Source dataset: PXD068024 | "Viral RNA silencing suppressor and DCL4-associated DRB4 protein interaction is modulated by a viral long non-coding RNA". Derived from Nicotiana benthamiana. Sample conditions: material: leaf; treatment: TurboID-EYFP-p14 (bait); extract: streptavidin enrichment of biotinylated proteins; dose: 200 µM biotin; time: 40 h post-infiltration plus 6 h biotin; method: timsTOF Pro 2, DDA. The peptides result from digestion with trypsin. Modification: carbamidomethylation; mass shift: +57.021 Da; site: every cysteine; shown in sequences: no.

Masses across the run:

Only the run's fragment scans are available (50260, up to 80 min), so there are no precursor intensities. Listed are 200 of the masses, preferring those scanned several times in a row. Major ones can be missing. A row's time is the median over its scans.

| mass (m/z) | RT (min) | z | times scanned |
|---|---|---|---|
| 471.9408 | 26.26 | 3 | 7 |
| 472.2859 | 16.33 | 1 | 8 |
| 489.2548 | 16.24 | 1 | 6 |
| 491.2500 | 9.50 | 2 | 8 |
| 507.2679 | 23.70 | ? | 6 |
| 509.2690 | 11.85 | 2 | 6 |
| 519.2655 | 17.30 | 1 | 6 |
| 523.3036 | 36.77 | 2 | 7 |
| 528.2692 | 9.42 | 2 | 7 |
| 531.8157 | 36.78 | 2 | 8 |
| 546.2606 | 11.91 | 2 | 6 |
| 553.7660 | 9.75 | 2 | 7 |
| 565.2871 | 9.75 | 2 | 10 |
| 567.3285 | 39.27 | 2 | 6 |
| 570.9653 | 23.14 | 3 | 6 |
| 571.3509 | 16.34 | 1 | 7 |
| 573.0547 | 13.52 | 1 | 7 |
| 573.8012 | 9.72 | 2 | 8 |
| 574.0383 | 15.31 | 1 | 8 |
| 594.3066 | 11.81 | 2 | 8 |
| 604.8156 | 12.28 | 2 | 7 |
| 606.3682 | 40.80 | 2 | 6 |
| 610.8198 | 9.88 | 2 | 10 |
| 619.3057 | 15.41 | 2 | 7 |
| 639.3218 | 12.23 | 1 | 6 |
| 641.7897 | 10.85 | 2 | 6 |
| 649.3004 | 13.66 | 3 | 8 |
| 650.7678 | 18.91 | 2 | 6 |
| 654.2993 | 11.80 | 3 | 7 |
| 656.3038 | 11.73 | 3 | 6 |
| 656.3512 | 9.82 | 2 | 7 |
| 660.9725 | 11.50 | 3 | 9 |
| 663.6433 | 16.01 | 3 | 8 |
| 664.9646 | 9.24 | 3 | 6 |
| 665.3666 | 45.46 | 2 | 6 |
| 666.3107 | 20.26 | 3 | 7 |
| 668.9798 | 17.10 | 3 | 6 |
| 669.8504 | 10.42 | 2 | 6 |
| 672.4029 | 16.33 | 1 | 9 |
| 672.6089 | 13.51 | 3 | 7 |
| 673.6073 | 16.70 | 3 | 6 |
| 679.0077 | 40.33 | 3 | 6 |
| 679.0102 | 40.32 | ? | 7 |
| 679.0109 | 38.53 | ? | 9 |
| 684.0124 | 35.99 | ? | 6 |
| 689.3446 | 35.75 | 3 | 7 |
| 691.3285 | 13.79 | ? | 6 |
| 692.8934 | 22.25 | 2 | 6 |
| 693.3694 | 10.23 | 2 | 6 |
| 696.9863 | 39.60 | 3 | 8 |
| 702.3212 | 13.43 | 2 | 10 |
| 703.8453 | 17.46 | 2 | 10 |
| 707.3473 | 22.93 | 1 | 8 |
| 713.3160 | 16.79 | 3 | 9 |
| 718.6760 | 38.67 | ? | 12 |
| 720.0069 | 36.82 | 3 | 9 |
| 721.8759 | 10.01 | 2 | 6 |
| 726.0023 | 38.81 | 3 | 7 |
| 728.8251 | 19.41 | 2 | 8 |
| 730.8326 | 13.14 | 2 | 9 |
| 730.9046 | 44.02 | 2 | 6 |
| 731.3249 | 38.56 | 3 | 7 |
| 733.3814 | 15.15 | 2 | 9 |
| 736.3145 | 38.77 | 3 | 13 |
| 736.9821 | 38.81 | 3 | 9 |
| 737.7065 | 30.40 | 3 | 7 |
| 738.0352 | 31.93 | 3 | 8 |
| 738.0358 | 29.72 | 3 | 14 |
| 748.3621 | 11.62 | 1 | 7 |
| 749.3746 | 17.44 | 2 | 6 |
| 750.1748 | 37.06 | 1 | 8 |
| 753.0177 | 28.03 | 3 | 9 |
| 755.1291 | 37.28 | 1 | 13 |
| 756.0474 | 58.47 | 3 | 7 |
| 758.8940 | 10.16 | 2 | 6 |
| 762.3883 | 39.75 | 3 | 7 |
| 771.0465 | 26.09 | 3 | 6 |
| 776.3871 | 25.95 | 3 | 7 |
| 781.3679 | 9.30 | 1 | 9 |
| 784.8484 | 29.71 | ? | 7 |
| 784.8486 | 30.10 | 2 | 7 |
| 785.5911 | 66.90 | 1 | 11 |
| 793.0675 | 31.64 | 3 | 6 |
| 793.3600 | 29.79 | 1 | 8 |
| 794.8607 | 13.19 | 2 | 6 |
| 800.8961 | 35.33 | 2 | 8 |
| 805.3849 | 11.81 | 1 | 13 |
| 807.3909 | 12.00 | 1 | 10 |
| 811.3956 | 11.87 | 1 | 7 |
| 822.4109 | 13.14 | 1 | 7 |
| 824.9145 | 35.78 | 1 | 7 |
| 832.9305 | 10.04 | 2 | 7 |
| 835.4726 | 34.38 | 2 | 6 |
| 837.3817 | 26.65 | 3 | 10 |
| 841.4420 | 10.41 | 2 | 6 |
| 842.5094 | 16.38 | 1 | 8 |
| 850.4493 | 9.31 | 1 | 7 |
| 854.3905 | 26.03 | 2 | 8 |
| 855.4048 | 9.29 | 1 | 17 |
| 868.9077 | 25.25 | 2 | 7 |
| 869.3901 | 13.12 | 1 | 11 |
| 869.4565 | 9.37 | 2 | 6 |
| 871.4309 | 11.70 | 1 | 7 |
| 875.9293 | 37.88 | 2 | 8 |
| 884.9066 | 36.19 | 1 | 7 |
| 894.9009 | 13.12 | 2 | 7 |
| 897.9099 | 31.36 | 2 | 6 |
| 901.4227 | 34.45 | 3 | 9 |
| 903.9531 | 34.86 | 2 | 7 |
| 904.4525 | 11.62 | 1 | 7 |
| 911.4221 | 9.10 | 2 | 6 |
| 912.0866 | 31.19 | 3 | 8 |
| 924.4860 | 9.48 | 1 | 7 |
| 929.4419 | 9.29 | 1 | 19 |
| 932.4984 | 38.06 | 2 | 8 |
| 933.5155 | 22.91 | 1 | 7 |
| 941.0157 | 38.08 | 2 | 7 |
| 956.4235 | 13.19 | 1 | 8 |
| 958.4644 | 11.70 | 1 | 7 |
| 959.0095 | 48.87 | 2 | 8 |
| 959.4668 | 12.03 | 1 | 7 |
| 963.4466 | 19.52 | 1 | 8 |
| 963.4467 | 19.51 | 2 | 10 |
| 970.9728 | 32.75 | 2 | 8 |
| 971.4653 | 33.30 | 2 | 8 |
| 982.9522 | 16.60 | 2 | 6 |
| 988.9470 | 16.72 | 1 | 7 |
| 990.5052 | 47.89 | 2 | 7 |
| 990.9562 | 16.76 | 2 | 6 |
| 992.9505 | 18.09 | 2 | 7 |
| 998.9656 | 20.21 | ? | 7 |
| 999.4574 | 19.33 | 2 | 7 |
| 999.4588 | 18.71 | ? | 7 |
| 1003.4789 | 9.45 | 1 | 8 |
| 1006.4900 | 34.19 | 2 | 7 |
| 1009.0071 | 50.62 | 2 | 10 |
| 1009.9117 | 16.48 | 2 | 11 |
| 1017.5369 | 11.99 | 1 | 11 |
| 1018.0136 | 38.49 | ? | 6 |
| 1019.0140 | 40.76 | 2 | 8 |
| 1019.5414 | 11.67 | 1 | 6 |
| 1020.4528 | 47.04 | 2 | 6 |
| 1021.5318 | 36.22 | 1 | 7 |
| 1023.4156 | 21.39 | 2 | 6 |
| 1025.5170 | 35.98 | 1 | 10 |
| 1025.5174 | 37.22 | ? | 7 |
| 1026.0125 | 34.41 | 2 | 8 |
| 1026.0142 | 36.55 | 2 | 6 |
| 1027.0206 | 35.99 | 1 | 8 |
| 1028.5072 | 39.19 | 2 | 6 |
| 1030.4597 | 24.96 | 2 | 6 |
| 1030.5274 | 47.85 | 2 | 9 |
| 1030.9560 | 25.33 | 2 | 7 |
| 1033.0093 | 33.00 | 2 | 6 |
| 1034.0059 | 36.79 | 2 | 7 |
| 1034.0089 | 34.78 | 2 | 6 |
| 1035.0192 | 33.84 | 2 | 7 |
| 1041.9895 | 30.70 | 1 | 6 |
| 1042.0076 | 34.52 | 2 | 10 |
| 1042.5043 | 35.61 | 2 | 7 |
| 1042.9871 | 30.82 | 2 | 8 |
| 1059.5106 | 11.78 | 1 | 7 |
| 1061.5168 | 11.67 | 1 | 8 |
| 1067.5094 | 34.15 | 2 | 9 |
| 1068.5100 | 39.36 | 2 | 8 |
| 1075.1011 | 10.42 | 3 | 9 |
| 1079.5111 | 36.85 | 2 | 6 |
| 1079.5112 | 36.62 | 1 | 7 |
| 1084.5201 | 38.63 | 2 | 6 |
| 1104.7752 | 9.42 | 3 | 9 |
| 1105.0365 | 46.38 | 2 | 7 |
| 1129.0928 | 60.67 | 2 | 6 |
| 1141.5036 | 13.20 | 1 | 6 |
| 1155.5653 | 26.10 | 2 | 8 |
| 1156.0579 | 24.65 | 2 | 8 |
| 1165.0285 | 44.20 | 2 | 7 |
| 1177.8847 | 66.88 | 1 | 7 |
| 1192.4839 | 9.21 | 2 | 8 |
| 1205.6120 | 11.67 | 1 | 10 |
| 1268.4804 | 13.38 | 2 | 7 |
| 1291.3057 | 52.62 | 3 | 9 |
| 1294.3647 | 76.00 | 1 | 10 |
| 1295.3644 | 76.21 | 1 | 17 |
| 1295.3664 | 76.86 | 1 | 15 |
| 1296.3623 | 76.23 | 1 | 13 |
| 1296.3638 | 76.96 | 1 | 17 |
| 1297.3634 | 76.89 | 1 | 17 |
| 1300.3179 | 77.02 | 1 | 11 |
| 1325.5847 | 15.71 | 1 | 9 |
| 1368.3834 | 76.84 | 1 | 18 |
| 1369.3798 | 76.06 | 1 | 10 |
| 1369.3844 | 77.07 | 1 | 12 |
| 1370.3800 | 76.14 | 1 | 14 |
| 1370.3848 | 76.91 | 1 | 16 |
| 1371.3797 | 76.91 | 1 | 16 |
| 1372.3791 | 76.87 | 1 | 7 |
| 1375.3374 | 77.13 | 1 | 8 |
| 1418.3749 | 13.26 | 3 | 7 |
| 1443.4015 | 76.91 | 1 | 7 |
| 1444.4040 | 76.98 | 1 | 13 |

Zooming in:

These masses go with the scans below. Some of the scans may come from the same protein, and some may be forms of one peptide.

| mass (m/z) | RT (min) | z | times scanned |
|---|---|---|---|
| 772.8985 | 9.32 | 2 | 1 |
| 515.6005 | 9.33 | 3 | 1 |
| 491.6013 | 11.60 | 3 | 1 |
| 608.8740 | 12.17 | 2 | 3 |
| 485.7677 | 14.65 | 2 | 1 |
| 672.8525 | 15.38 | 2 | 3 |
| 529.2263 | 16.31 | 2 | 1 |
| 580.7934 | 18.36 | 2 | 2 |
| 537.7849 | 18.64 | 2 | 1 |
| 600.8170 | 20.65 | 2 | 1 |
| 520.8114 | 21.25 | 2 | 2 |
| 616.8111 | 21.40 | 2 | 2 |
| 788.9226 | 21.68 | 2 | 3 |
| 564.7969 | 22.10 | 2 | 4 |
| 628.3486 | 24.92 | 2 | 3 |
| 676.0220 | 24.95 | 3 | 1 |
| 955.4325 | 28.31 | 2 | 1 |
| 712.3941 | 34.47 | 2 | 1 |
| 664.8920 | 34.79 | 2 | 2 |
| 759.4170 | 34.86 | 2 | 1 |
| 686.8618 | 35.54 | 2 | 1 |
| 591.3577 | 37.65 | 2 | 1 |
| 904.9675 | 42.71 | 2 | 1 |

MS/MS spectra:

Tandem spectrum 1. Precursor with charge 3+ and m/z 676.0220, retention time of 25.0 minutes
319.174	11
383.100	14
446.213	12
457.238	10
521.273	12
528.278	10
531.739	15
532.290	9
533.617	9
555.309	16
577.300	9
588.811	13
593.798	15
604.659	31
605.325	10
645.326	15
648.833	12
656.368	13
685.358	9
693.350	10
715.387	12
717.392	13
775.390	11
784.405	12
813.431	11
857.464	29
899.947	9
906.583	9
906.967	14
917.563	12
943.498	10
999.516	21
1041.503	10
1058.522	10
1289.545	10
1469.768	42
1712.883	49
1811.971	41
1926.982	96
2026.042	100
Ions assigned:
* 528.278 = y4
* 656.368 = y5
* 999.516 = y8
* 1469.768 = y12
* 813.431 = y14++
* 1712.883 = y15
* 1811.971 = y16
* 604.659 = y16+++
* 1926.982 = y17
* 555.309 = y9-H2O++
* 2026.042 = p
Assignment: VDVSGVNVEKIDDKYFAK
Conf.: 90%
Close rivals: none
From: a variant or close relative of 60S ribosomal protein L6-like isoform X1 (LOC104222608, A0A1U7WD54, Nicotiana sylvestris)

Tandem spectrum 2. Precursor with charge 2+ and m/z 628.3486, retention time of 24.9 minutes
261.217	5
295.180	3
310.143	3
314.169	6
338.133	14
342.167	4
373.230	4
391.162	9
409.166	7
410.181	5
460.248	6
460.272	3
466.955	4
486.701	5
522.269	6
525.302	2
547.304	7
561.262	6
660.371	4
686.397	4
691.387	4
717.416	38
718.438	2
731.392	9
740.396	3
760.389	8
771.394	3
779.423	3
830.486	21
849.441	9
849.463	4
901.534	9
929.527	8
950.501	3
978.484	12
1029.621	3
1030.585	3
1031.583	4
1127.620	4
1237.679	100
Ions assigned:
* 460.272 = y4
* 547.304 = y5
* 717.416 = y7
* 830.486 = y8
* 901.534 = y9
* 1030.585 = y10
* 1127.620 = y11
* 338.133 = b3-NH3
* 409.166 = b4-NH3
* 691.387 = b7-H2O
* 849.441 = b9-H2O
* 978.484 = b10-H2O
* 314.169 = int. EAL
Assignment: QPEALGISAELK
Conf.: 99%
Close rivals: none
From: LOW QUALITY PROTEIN: ferredoxin-A (LOC104232181, A0A1U7XAY4, Nicotiana sylvestris)

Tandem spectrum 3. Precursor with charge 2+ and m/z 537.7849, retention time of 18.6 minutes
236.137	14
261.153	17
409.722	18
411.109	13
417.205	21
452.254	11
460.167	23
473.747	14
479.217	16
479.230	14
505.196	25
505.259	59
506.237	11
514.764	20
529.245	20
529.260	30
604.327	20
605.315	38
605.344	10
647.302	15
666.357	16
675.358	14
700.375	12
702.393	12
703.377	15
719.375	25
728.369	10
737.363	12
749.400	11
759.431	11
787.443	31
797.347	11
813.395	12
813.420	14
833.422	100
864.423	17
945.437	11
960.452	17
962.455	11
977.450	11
Ions assigned:
* 506.237 = y4
* 605.315 = y5
* 833.422 = y7
* 417.205 = y7++
* 700.375 = b6
* 452.254 = b4-H2O
Assignment: IQDLVMAER
Conf.: 95%
Close rivals: none
From: Ribonuclease III domain-containing protein RNC1, chloroplastic (LOC104221608, A0A1U7W9S4, Nicotiana sylvestris)

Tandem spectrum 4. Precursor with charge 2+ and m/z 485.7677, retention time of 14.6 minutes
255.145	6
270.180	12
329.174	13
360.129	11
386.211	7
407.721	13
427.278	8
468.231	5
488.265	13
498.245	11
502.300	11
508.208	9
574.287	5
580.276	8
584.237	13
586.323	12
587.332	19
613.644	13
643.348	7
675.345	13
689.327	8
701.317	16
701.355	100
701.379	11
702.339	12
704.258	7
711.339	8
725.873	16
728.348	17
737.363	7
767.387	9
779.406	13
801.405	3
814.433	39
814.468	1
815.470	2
Ions assigned:
* 386.211 = y3
* 586.323 = y5
* 701.355 = y6
* 814.433 = y7
* 407.721 = y7++
* 270.180 = b3
* 255.145 = y2-NH3
Assignment: GVIDVTNPR
Conf.: 98%
Close rivals: none
From: Histone-lysine N-methyltransferase, H3 lysine-9 specific SUVH1-like (LOC104238051, A0A1U7XEY5, Nicotiana sylvestris)

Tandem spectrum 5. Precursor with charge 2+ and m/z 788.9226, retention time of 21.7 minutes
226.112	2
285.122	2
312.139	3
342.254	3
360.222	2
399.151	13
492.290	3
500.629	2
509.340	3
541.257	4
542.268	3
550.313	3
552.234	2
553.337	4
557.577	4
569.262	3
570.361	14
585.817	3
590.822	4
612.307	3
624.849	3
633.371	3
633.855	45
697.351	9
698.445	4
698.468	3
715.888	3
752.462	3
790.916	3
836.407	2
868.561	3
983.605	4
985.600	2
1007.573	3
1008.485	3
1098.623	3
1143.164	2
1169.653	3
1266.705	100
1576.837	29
Ions assigned:
* 360.222 = y3
* 570.361 = y5
* 698.445 = y6
* 868.561 = y8
* 983.605 = y9
* 492.290 = y9++
* 1098.623 = y10
* 1169.653 = y11
* 1266.705 = y12
* 633.855 = y12++
* 553.337 = y5-NH3
* 752.462 = y7-NH3
* 624.849 = y12-H2O++
* 1576.837 = p
* 399.151 = int. PADD
Assignment: FYPADDVAKPLVNK
Conf.: 99%
Close rivals: none
From: 60S ribosomal protein L6-like isoform X1 (LOC104222608, A0A1U7WD54, Nicotiana sylvestris)

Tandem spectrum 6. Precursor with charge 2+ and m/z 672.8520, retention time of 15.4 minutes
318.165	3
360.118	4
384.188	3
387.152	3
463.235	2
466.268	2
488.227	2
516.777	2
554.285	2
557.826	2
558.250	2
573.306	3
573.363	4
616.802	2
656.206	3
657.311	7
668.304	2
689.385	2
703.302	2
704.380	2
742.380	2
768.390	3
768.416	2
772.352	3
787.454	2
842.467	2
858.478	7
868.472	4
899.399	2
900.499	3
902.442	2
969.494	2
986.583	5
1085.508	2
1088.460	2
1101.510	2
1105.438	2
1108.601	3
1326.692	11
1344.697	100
Ions assigned:
* 573.363 = y5
* 787.454 = y7
* 858.478 = y8
* 986.583 = y9
* 557.826 = y10++
* 558.250 = b5
* 657.311 = b6
* 772.352 = b7
* 1085.508 = b10
* 1344.697 = p
Assignment: DDQKAVDEALIK
Conf.: 99%
Close rivals: none
From: 60S ribosomal protein L6-like isoform X1 (LOC104222608, A0A1U7WD54, Nicotiana sylvestris)

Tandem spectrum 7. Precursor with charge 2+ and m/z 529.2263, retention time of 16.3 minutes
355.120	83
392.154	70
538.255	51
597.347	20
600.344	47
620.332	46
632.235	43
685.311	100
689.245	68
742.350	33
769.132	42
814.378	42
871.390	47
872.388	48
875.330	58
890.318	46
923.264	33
Ions assigned:
* 538.255 = y4
* 685.311 = y5
* 814.378 = y6
* 871.390 = y7
* 355.120 = b4-H2O
* 872.388 = y7 13C
Assignment: GEGEFFEDK
Conf.: 99%
Close rivals: none
From: 60S ribosomal protein L6-like isoform X1 (LOC104222608, A0A1U7WD54, Nicotiana sylvestris)

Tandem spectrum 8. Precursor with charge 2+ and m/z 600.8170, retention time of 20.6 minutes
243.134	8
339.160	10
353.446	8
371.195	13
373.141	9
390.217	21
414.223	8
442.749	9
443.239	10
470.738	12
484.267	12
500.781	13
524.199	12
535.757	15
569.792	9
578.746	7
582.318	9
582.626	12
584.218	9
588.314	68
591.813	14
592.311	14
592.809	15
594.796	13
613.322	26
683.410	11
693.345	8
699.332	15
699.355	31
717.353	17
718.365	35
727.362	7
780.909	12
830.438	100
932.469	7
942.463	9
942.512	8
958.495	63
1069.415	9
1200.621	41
Ions assigned:
* 390.217 = y3
* 588.314 = y5
* 717.353 = y6
* 830.438 = y7
* 958.495 = y8
* 243.134 = b2
* 371.195 = b3
* 484.267 = b4
* 613.322 = b5
* 699.355 = y6-H2O
* 535.757 = y9-NH3++
* 693.345 = b6-NH3
* 591.813 = p-H2O++
* 592.311 = p-NH3++
* 1200.621 = p
* 592.809 = p-NH3++ 13C
Assignment: IEQIEPTGWK
Conf.: 99%
Close rivals: none
From: DEAD-box ATP-dependent RNA helicase ISE2, chloroplastic isoform X1 (LOC104217171, A0A1U7VC83, Nicotiana sylvestris)

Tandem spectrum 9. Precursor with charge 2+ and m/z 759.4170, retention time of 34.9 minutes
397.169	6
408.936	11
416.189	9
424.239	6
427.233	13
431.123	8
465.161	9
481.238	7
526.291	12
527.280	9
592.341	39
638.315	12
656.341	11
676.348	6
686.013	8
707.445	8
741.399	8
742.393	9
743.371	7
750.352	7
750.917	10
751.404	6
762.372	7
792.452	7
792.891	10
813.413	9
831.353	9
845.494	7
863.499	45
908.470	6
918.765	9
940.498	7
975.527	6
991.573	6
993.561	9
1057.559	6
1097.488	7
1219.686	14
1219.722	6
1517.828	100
Ions assigned:
* 592.341 = y5
* 792.452 = y7
* 863.499 = y8
* 991.573 = y9
* 527.280 = b5
* 813.413 = b8
* 845.494 = y8-H2O
* 638.315 = b6-NH3
* 908.470 = b9-H2O
* 750.917 = p-NH3++
* 1517.828 = p
Assignment: IGELNQASLGLFQK
Conf.: 90%
Close rivals: none
From: N-acetyltransferase 9-like protein (LOC104224824, A0A1U7W875, Nicotiana sylvestris)

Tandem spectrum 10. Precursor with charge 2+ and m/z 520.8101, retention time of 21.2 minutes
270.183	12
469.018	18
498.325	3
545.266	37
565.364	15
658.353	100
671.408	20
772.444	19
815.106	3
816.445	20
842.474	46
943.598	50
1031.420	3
Ions assigned:
* 545.266 = y5
* 658.353 = y6
* 842.474 = y8
* 270.183 = b3
Assignment: VVAILEGSPR
Conf.: 90%
Close rivals: none
From: DIS3-like exonuclease 2 (LOC104212476, A0A1U7V513, Nicotiana sylvestris)

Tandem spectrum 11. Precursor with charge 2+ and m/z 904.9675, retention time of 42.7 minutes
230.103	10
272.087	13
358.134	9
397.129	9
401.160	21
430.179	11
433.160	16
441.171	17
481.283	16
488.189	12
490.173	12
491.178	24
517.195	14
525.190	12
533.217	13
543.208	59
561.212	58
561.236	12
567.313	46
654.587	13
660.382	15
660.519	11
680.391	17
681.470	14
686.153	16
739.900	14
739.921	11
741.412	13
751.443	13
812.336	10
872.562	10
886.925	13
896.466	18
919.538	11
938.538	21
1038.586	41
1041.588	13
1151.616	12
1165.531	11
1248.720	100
Ions assigned:
* 567.313 = y5
* 680.391 = y6
* 751.443 = y7
* 1038.586 = y10
* 1248.720 = y12
* 660.382 = y13++
* 433.160 = b4
* 490.173 = b5
* 561.212 = b6
* 919.538 = y9-H2O
* 543.208 = b6-H2O
* 533.217 = a6
* 896.466 = p-NH3++
Assignment: SDETGAPITSVALSSVFK
Conf.: 90%
Close rivals: none
From: ARF guanine-nucleotide exchange factor GNOM-like isoform X1 (LOC104237751, A0A1U7XUV2, Nicotiana sylvestris)

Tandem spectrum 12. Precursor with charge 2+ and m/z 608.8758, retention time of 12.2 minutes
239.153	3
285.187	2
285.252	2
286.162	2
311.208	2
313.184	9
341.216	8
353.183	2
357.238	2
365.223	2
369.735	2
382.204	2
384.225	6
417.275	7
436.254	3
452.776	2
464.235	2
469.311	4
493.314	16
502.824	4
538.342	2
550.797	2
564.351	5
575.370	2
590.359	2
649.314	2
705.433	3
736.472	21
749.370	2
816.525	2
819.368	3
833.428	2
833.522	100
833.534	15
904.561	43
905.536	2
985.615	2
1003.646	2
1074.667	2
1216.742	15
Ions assigned:
* 341.216 = y3
* 469.311 = y4
* 736.472 = y7
* 833.522 = y8
* 904.561 = y9
* 452.776 = y9++
* 1003.646 = y10
* 1074.667 = y11
* 313.184 = b4
* 384.225 = b5
* 1216.742 = p
* 493.314 = int. PPAVK
Assignment: AAAVAPPAVKPPK
Conf.: 99%
Close rivals: none
From: 60S ribosomal protein L6-like isoform X1 (LOC104222608, A0A1U7WD54, Nicotiana sylvestris)

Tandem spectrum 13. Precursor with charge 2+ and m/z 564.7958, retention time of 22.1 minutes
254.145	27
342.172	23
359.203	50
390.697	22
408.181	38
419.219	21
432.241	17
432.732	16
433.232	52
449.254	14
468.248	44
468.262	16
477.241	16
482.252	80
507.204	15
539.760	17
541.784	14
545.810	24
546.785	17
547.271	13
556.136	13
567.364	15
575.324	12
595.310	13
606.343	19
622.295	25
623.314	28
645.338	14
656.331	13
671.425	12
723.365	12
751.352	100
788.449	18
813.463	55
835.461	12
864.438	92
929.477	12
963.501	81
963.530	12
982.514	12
Ions assigned:
* 751.352 = b7
* 864.438 = b8
* 963.501 = b9
* 482.252 = b9++
* 982.514 = y8-H2O
* 477.241 = int. PHEL
Assignment: AGMKPHELVF
Conf.: 90%
Close rivals: none
From: a variant or close relative of 60S ribosomal protein L6-like isoform X1 (LOC104222608, A0A1U7WD54, Nicotiana sylvestris)

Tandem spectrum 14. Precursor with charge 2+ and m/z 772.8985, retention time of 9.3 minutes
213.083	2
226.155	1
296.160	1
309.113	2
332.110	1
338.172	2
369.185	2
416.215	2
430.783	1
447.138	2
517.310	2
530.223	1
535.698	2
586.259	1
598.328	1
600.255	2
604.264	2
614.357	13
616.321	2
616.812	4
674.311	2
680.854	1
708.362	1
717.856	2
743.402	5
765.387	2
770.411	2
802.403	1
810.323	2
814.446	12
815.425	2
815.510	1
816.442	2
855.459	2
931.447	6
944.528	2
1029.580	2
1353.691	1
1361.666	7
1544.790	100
Ions assigned:
* 517.310 = y4
* 614.357 = y5
* 743.402 = y6
* 814.446 = y7
* 1029.580 = y9
* 616.321 = y11++
* 680.854 = y12++
* 802.403 = b8
* 931.447 = b9
* 296.160 = b3-H2O
* 1544.790 = p
* 332.110 = int. ESD
* 416.215 = int. SKAE
Assignment: LAESDSKAEPQTIR
Conf.: 90%
Close rivals: none
From: Ras-related protein RABE1c-like (LOC104213704, A0A1U7VI67, Nicotiana sylvestris)

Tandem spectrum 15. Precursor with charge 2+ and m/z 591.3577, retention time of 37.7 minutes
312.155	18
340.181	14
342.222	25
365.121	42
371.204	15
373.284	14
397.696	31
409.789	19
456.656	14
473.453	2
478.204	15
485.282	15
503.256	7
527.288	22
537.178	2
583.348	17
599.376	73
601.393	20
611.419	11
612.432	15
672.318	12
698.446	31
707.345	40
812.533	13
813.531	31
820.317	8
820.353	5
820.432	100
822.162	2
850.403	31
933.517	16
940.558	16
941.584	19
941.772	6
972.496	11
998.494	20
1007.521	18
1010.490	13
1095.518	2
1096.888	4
Ions assigned:
* 373.284 = y3
* 599.376 = y5
* 698.446 = y6
* 940.558 = y8
* 583.348 = b5
Assignment: LQELVPELLK
Conf.: 90%
Close rivals: none
From: ARF guanine-nucleotide exchange factor GNOM-like isoform X1 (LOC104237751, A0A1U7XUV2, Nicotiana sylvestris)

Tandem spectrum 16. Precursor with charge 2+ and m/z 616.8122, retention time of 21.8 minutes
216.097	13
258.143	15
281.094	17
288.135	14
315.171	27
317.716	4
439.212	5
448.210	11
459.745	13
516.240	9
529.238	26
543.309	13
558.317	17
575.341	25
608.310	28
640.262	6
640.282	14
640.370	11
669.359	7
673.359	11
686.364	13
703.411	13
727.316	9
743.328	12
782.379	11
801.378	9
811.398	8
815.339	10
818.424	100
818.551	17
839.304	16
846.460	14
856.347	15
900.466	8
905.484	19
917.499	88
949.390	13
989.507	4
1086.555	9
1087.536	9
Ions assigned:
* 575.341 = y5
* 703.411 = y6
* 818.424 = y7
* 917.499 = y8
* 558.317 = y5-NH3
* 686.364 = y6-NH3
* 900.466 = y8-NH3
* 1086.555 = y9-NH3
* 640.282 = b5-H2O
* 727.316 = b6-H2O
* 856.347 = b7-H2O
* 288.135 = a2
* 608.310 = p-NH3++
* 216.097 = int. QS
* 529.238 = int. WVDQ
Assignment: EWVDQSEVLK
Conf.: 90%
Close rivals: none
From: Glycosyltransferase (LOC104226645, A0A1U7WE98, Nicotiana sylvestris)

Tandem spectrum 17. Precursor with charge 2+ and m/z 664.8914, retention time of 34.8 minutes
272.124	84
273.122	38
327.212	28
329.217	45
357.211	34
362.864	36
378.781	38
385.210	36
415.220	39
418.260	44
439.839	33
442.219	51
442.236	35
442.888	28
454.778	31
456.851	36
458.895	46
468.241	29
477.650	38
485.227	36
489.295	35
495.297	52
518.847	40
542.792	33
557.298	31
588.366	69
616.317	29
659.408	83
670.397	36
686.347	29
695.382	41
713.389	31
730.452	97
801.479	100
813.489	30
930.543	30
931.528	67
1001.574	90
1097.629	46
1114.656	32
Ions assigned:
* 418.260 = y4
* 489.295 = y5
* 588.366 = y6
* 659.408 = y7
* 730.452 = y8
* 801.479 = y9
* 930.543 = y10
* 1001.574 = y11
* 1114.656 = y12
* 357.211 = y8-NH3++
* 1097.629 = y12-NH3
* 272.124 = int. AEA
* 385.210 = int. IAEA
Assignment: TLIAEAAAVATVAK
Conf.: 99%
Close rivals: none
From: DEAD-box ATP-dependent RNA helicase ISE2, chloroplastic isoform X1 (LOC104217171, A0A1U7VC83, Nicotiana sylvestris)

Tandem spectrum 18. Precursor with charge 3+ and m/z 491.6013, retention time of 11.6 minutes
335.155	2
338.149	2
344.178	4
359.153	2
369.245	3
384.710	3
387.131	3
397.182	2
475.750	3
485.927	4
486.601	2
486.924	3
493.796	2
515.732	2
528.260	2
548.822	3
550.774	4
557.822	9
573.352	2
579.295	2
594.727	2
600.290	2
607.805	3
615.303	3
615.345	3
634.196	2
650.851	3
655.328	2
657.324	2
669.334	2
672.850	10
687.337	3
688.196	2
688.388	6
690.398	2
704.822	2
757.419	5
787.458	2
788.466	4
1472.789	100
Relative to scan 6, the neutral mass is about 128.09 Da heavier. Shared peaks include that scan's y5, y7 and y10++.
Ions assigned:
* 573.352 = y5
* 688.388 = y6
* 787.458 = y7
* 493.796 = y9++
* 557.822 = y10++
* 615.345 = y11++
* 672.850 = y12++
* 359.153 = b3
* 615.303 = b5
* 550.774 = b10++
* 548.822 = y10-H2O++
* 655.328 = b12-NH3++
* 485.927 = p-NH3+++
* 1472.789 = p
Assignment: KDDQKAVDEALIK
Conf.: 99%
Close rivals: none
From: 60S ribosomal protein L6-like isoform X1 (LOC104222608, A0A1U7WD54, Nicotiana sylvestris)

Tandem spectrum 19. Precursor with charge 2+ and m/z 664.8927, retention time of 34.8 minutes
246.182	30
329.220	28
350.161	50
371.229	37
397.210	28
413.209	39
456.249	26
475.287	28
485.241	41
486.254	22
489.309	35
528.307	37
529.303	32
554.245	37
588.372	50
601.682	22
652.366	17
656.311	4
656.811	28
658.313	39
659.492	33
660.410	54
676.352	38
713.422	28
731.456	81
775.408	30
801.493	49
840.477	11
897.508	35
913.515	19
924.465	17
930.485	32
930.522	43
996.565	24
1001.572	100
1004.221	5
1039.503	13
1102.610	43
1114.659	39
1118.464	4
Same precursor as scan 17 and at about the same time. The peaks in common include scan 17's y6, y9, y10, y11 and y12.
Ions assigned:
* 489.309 = y5
* 588.372 = y6
* 801.493 = y9
* 930.522 = y10
* 1001.572 = y11
* 1114.659 = y12
* 528.307 = b5
* 840.477 = b9
* 713.422 = y8-NH3
* 913.515 = y10-NH3
* 652.366 = b7-H2O
* 371.229 = int. VATV
Assignment: TLIAEAAAVATVAK
Conf.: 90%
Close rivals: none
From: DEAD-box ATP-dependent RNA helicase ISE2, chloroplastic isoform X1 (LOC104217171, A0A1U7VC83, Nicotiana sylvestris)

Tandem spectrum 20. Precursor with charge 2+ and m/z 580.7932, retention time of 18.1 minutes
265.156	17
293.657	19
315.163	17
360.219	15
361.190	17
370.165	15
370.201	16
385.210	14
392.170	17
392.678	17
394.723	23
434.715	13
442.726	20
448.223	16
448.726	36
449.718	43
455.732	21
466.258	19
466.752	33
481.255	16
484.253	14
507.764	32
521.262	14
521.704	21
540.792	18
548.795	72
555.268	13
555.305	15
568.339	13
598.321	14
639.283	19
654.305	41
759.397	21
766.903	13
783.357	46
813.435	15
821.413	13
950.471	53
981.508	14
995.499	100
Ions assigned:
* 265.156 = y2
* 654.305 = b6
* 783.357 = b7
* 392.170 = b7++
* 448.726 = b8++
* 995.499 = b9
* 548.795 = p-CH4SO++
Assignment: SGM[Oxidation]KPHELVF
Conf.: 90%
Close rivals: none
From: 60S ribosomal protein L6-like isoform X1 (LOC104222608, A0A1U7WD54, Nicotiana sylvestris)

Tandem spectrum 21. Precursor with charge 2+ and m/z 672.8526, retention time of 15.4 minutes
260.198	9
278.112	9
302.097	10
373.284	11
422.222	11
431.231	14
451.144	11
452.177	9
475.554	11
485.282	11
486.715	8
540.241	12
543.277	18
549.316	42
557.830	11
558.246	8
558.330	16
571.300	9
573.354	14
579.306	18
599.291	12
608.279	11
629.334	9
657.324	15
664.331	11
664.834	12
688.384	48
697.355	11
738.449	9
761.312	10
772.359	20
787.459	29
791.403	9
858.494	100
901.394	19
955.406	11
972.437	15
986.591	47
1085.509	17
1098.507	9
Same precursor as scan 6 and at about the same time. Shared peaks include that scan's b6, b7, b10, y5, y7, y8, y9 and y10++.
Ions assigned:
* 260.198 = y2
* 373.284 = y3
* 573.354 = y5
* 688.384 = y6
* 787.459 = y7
* 858.494 = y8
* 986.591 = y9
* 557.830 = y10++
* 558.246 = b5
* 657.324 = b6
* 772.359 = b7
* 901.394 = b8
* 972.437 = b9
* 486.715 = b9++
* 1085.509 = b10
* 485.282 = y9-NH3++
* 549.316 = y10-NH3++
* 540.241 = b5-H2O
* 955.406 = b9-NH3
* 664.331 = p-NH3++
* 664.834 = p-NH3++ 13C
Assignment: DDQKAVDEALIK
Conf.: 99%
Close rivals: none
From: 60S ribosomal protein L6-like isoform X1 (LOC104222608, A0A1U7WD54, Nicotiana sylvestris)

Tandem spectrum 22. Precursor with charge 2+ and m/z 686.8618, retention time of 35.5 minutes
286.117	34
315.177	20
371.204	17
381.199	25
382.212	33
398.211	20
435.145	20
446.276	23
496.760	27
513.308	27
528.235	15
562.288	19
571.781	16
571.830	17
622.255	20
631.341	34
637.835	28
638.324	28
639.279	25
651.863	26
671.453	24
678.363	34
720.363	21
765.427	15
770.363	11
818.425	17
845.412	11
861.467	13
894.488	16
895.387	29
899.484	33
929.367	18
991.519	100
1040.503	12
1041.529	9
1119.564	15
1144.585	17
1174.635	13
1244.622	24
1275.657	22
Ions assigned:
* 446.276 = y3
* 765.427 = y6
* 894.488 = y7
* 991.519 = y8
* 1119.564 = y9
* 382.212 = b4
* 678.363 = p-NH3++
Assignment: VPGQPEAFTLWK
Conf.: 90%
Close rivals: none
From: Histone-lysine N-methyltransferase, H3 lysine-9 specific SUVH1-like (LOC104238051, A0A1U7XEY5, Nicotiana sylvestris)

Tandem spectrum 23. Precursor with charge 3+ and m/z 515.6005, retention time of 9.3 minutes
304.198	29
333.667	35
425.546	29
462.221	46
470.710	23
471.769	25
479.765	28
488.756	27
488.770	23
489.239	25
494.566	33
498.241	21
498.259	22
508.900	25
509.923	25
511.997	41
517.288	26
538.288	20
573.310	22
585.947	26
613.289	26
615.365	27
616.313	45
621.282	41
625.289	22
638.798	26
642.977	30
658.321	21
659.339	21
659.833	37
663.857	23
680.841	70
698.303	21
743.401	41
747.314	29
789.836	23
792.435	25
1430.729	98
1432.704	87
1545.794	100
Same neutral mass as scan 14, in a different charge state and at about the same time. The peaks in common include that scan's y6, y11++ and y12++.
Ions assigned:
* 743.401 = y6
* 471.769 = y8++
* 616.313 = y11++
* 680.841 = y12++
* 509.923 = p-NH3+++
Assignment: LAESDSKAEPQTIR
Conf.: 90%
Close rivals: none
From: Ras-related protein RABE1c-like (LOC104213704, A0A1U7VI67, Nicotiana sylvestris)

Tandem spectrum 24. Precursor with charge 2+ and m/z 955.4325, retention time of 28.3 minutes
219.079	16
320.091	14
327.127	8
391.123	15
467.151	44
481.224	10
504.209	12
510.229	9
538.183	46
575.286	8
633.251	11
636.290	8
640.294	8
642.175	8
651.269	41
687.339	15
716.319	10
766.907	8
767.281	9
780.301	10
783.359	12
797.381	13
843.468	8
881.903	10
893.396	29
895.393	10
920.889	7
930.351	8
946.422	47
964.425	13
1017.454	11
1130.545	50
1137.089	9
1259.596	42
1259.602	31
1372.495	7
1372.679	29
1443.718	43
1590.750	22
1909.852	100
Ions assigned:
* 467.151 = y4
* 538.183 = y5
* 651.269 = y6
* 780.301 = y7
* 893.396 = y8
* 964.425 = y9
* 783.359 = b7
* 946.422 = b8
* 1017.454 = b9
* 1130.545 = b10
* 1259.596 = b11
* 1372.679 = b12
* 1443.718 = b13
* 1590.750 = b14
* 881.903 = b16++
* 633.251 = y6-H2O
* 1909.852 = p
* 219.079 = int. AM[Oxidation]
* 320.091 = int. M[Oxidation]GD
Assignment: GPIERDDYALELAM[Oxidation]GDE
Conf.: 99%
Close rivals: none
From: LOW QUALITY PROTEIN: ferredoxin-A (LOC104232181, A0A1U7XAY4, Nicotiana sylvestris)

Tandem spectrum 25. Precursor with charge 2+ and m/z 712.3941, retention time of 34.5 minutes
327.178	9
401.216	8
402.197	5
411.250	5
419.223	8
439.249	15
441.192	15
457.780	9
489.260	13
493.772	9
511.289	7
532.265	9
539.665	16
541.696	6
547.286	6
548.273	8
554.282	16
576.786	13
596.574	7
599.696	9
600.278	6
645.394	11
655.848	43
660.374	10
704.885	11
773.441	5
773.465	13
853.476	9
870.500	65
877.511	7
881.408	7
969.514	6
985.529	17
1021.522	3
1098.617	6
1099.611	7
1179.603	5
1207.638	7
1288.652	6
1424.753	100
Ions assigned:
* 419.223 = y4
* 547.286 = y5
* 660.374 = y6
* 773.441 = y7
* 870.500 = y8
* 985.529 = y9
* 1098.617 = y10
* 655.848 = y12++
* 439.249 = b4
* 554.282 = b5
* 877.511 = b8
* 401.216 = y4-H2O
* 402.197 = y4-NH3
* 853.476 = y8-NH3
* 1099.611 = y10 13C
Assignment: LPDIDPLLQSNAK
Conf.: 99%
Close rivals: none
From: DEAD-box ATP-dependent RNA helicase ISE2, chloroplastic isoform X1 (LOC104217171, A0A1U7VC83, Nicotiana sylvestris)

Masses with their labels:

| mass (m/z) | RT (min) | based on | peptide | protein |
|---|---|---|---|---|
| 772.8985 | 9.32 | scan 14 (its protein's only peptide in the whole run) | LAESDSKAEPQTIR | Ras-related protein RABE1c-like (A0A1U7VI67) (rests on one peptide) |
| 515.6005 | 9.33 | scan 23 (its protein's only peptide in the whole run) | LAESDSKAEPQTIR | Ras-related protein RABE1c-like (A0A1U7VI67) (rests on one peptide) |
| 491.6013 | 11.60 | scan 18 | KDDQKAVDEALIK | 60S ribosomal protein L6-like isoform X1 (A0A1U7WD54) |
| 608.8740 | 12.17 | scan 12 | AAAVAPPAVKPPK | 60S ribosomal protein L6-like isoform X1 (A0A1U7WD54) |
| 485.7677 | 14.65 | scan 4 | GVIDVTNPR | Histone-lysine N-methyltransferase, H3 lysine-9 specific SUVH1-like (A0A1U7XEY5) |
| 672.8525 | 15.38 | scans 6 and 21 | DDQKAVDEALIK | 60S ribosomal protein L6-like isoform X1 (A0A1U7WD54) |
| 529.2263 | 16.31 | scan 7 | GEGEFFEDK | 60S ribosomal protein L6-like isoform X1 (A0A1U7WD54) |
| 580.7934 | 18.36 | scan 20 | SGM[Oxidation]KPHELVF | 60S ribosomal protein L6-like isoform X1 (A0A1U7WD54) |
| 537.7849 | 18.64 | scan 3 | IQDLVMAER | Ribonuclease III domain-containing protein RNC1, chloroplastic (A0A1U7W9S4) |
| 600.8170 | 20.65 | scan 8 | IEQIEPTGWK | DEAD-box ATP-dependent RNA helicase ISE2, chloroplastic isoform X1 (A0A1U7VC83) |
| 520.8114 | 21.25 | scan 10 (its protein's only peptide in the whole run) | VVAILEGSPR | DIS3-like exonuclease 2 (A0A1U7V513) (rests on one peptide) |
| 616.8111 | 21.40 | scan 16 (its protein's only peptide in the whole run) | EWVDQSEVLK | Glycosyltransferase (A0A1U7WE98) (rests on one peptide) |
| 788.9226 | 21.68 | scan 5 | FYPADDVAKPLVNK | 60S ribosomal protein L6-like isoform X1 (A0A1U7WD54) |
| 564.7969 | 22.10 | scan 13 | AGMKPHELVF | a variant or close relative of 60S ribosomal protein L6-like isoform X1 (A0A1U7WD54) |
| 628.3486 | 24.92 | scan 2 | QPEALGISAELK | LOW QUALITY PROTEIN: ferredoxin-A (A0A1U7XAY4) |
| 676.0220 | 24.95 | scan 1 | VDVSGVNVEKIDDKYFAK | a variant or close relative of 60S ribosomal protein L6-like isoform X1 (A0A1U7WD54) |
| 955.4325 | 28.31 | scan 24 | GPIERDDYALELAM[Oxidation]GDE | LOW QUALITY PROTEIN: ferredoxin-A (A0A1U7XAY4) |
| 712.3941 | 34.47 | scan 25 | LPDIDPLLQSNAK | DEAD-box ATP-dependent RNA helicase ISE2, chloroplastic isoform X1 (A0A1U7VC83) |
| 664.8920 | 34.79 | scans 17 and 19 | TLIAEAAAVATVAK | DEAD-box ATP-dependent RNA helicase ISE2, chloroplastic isoform X1 (A0A1U7VC83) |
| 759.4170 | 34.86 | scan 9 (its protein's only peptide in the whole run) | IGELNQASLGLFQK | N-acetyltransferase 9-like protein (A0A1U7W875) (rests on one peptide) |
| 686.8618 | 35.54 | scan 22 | VPGQPEAFTLWK | Histone-lysine N-methyltransferase, H3 lysine-9 specific SUVH1-like (A0A1U7XEY5) |
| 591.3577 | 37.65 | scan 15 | LQELVPELLK | ARF guanine-nucleotide exchange factor GNOM-like isoform X1 (A0A1U7XUV2) |
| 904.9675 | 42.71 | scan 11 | SDETGAPITSVALSSVFK | ARF guanine-nucleotide exchange factor GNOM-like isoform X1 (A0A1U7XUV2) |

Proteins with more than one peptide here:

- Scans 1, 5, 6, 7, 12, 13, 18, 20 and 21: 8 peptides of 60S ribosomal protein L6-like isoform X1 (LOC104222608, A0A1U7WD54, Nicotiana sylvestris) or of its close relatives.
- Scans 2 and 24: 2 peptides of LOW QUALITY PROTEIN: ferredoxin-A (LOC104232181, A0A1U7XAY4, Nicotiana sylvestris). These scans cover residues 40-51 and 89-105 of its 105 residues.
- Scans 4 and 22: 2 peptides of Histone-lysine N-methyltransferase, H3 lysine-9 specific SUVH1-like (LOC104238051, A0A1U7XEY5, Nicotiana sylvestris). These scans cover residues 368-376 and 411-422 of its 711 residues.
- Scans 8, 17, 19 and 25: 3 peptides of DEAD-box ATP-dependent RNA helicase ISE2, chloroplastic isoform X1 (LOC104217171, A0A1U7VC83, Nicotiana sylvestris). These scans cover residues 179-192, 955-964 and 1128-1140 of its 1156 residues.
- Scans 11 and 15: 2 peptides of ARF guanine-nucleotide exchange factor GNOM-like isoform X1 (LOC104237751, A0A1U7XUV2, Nicotiana sylvestris). These scans cover residues 102-119 and 1372-1381 of its 1450 residues.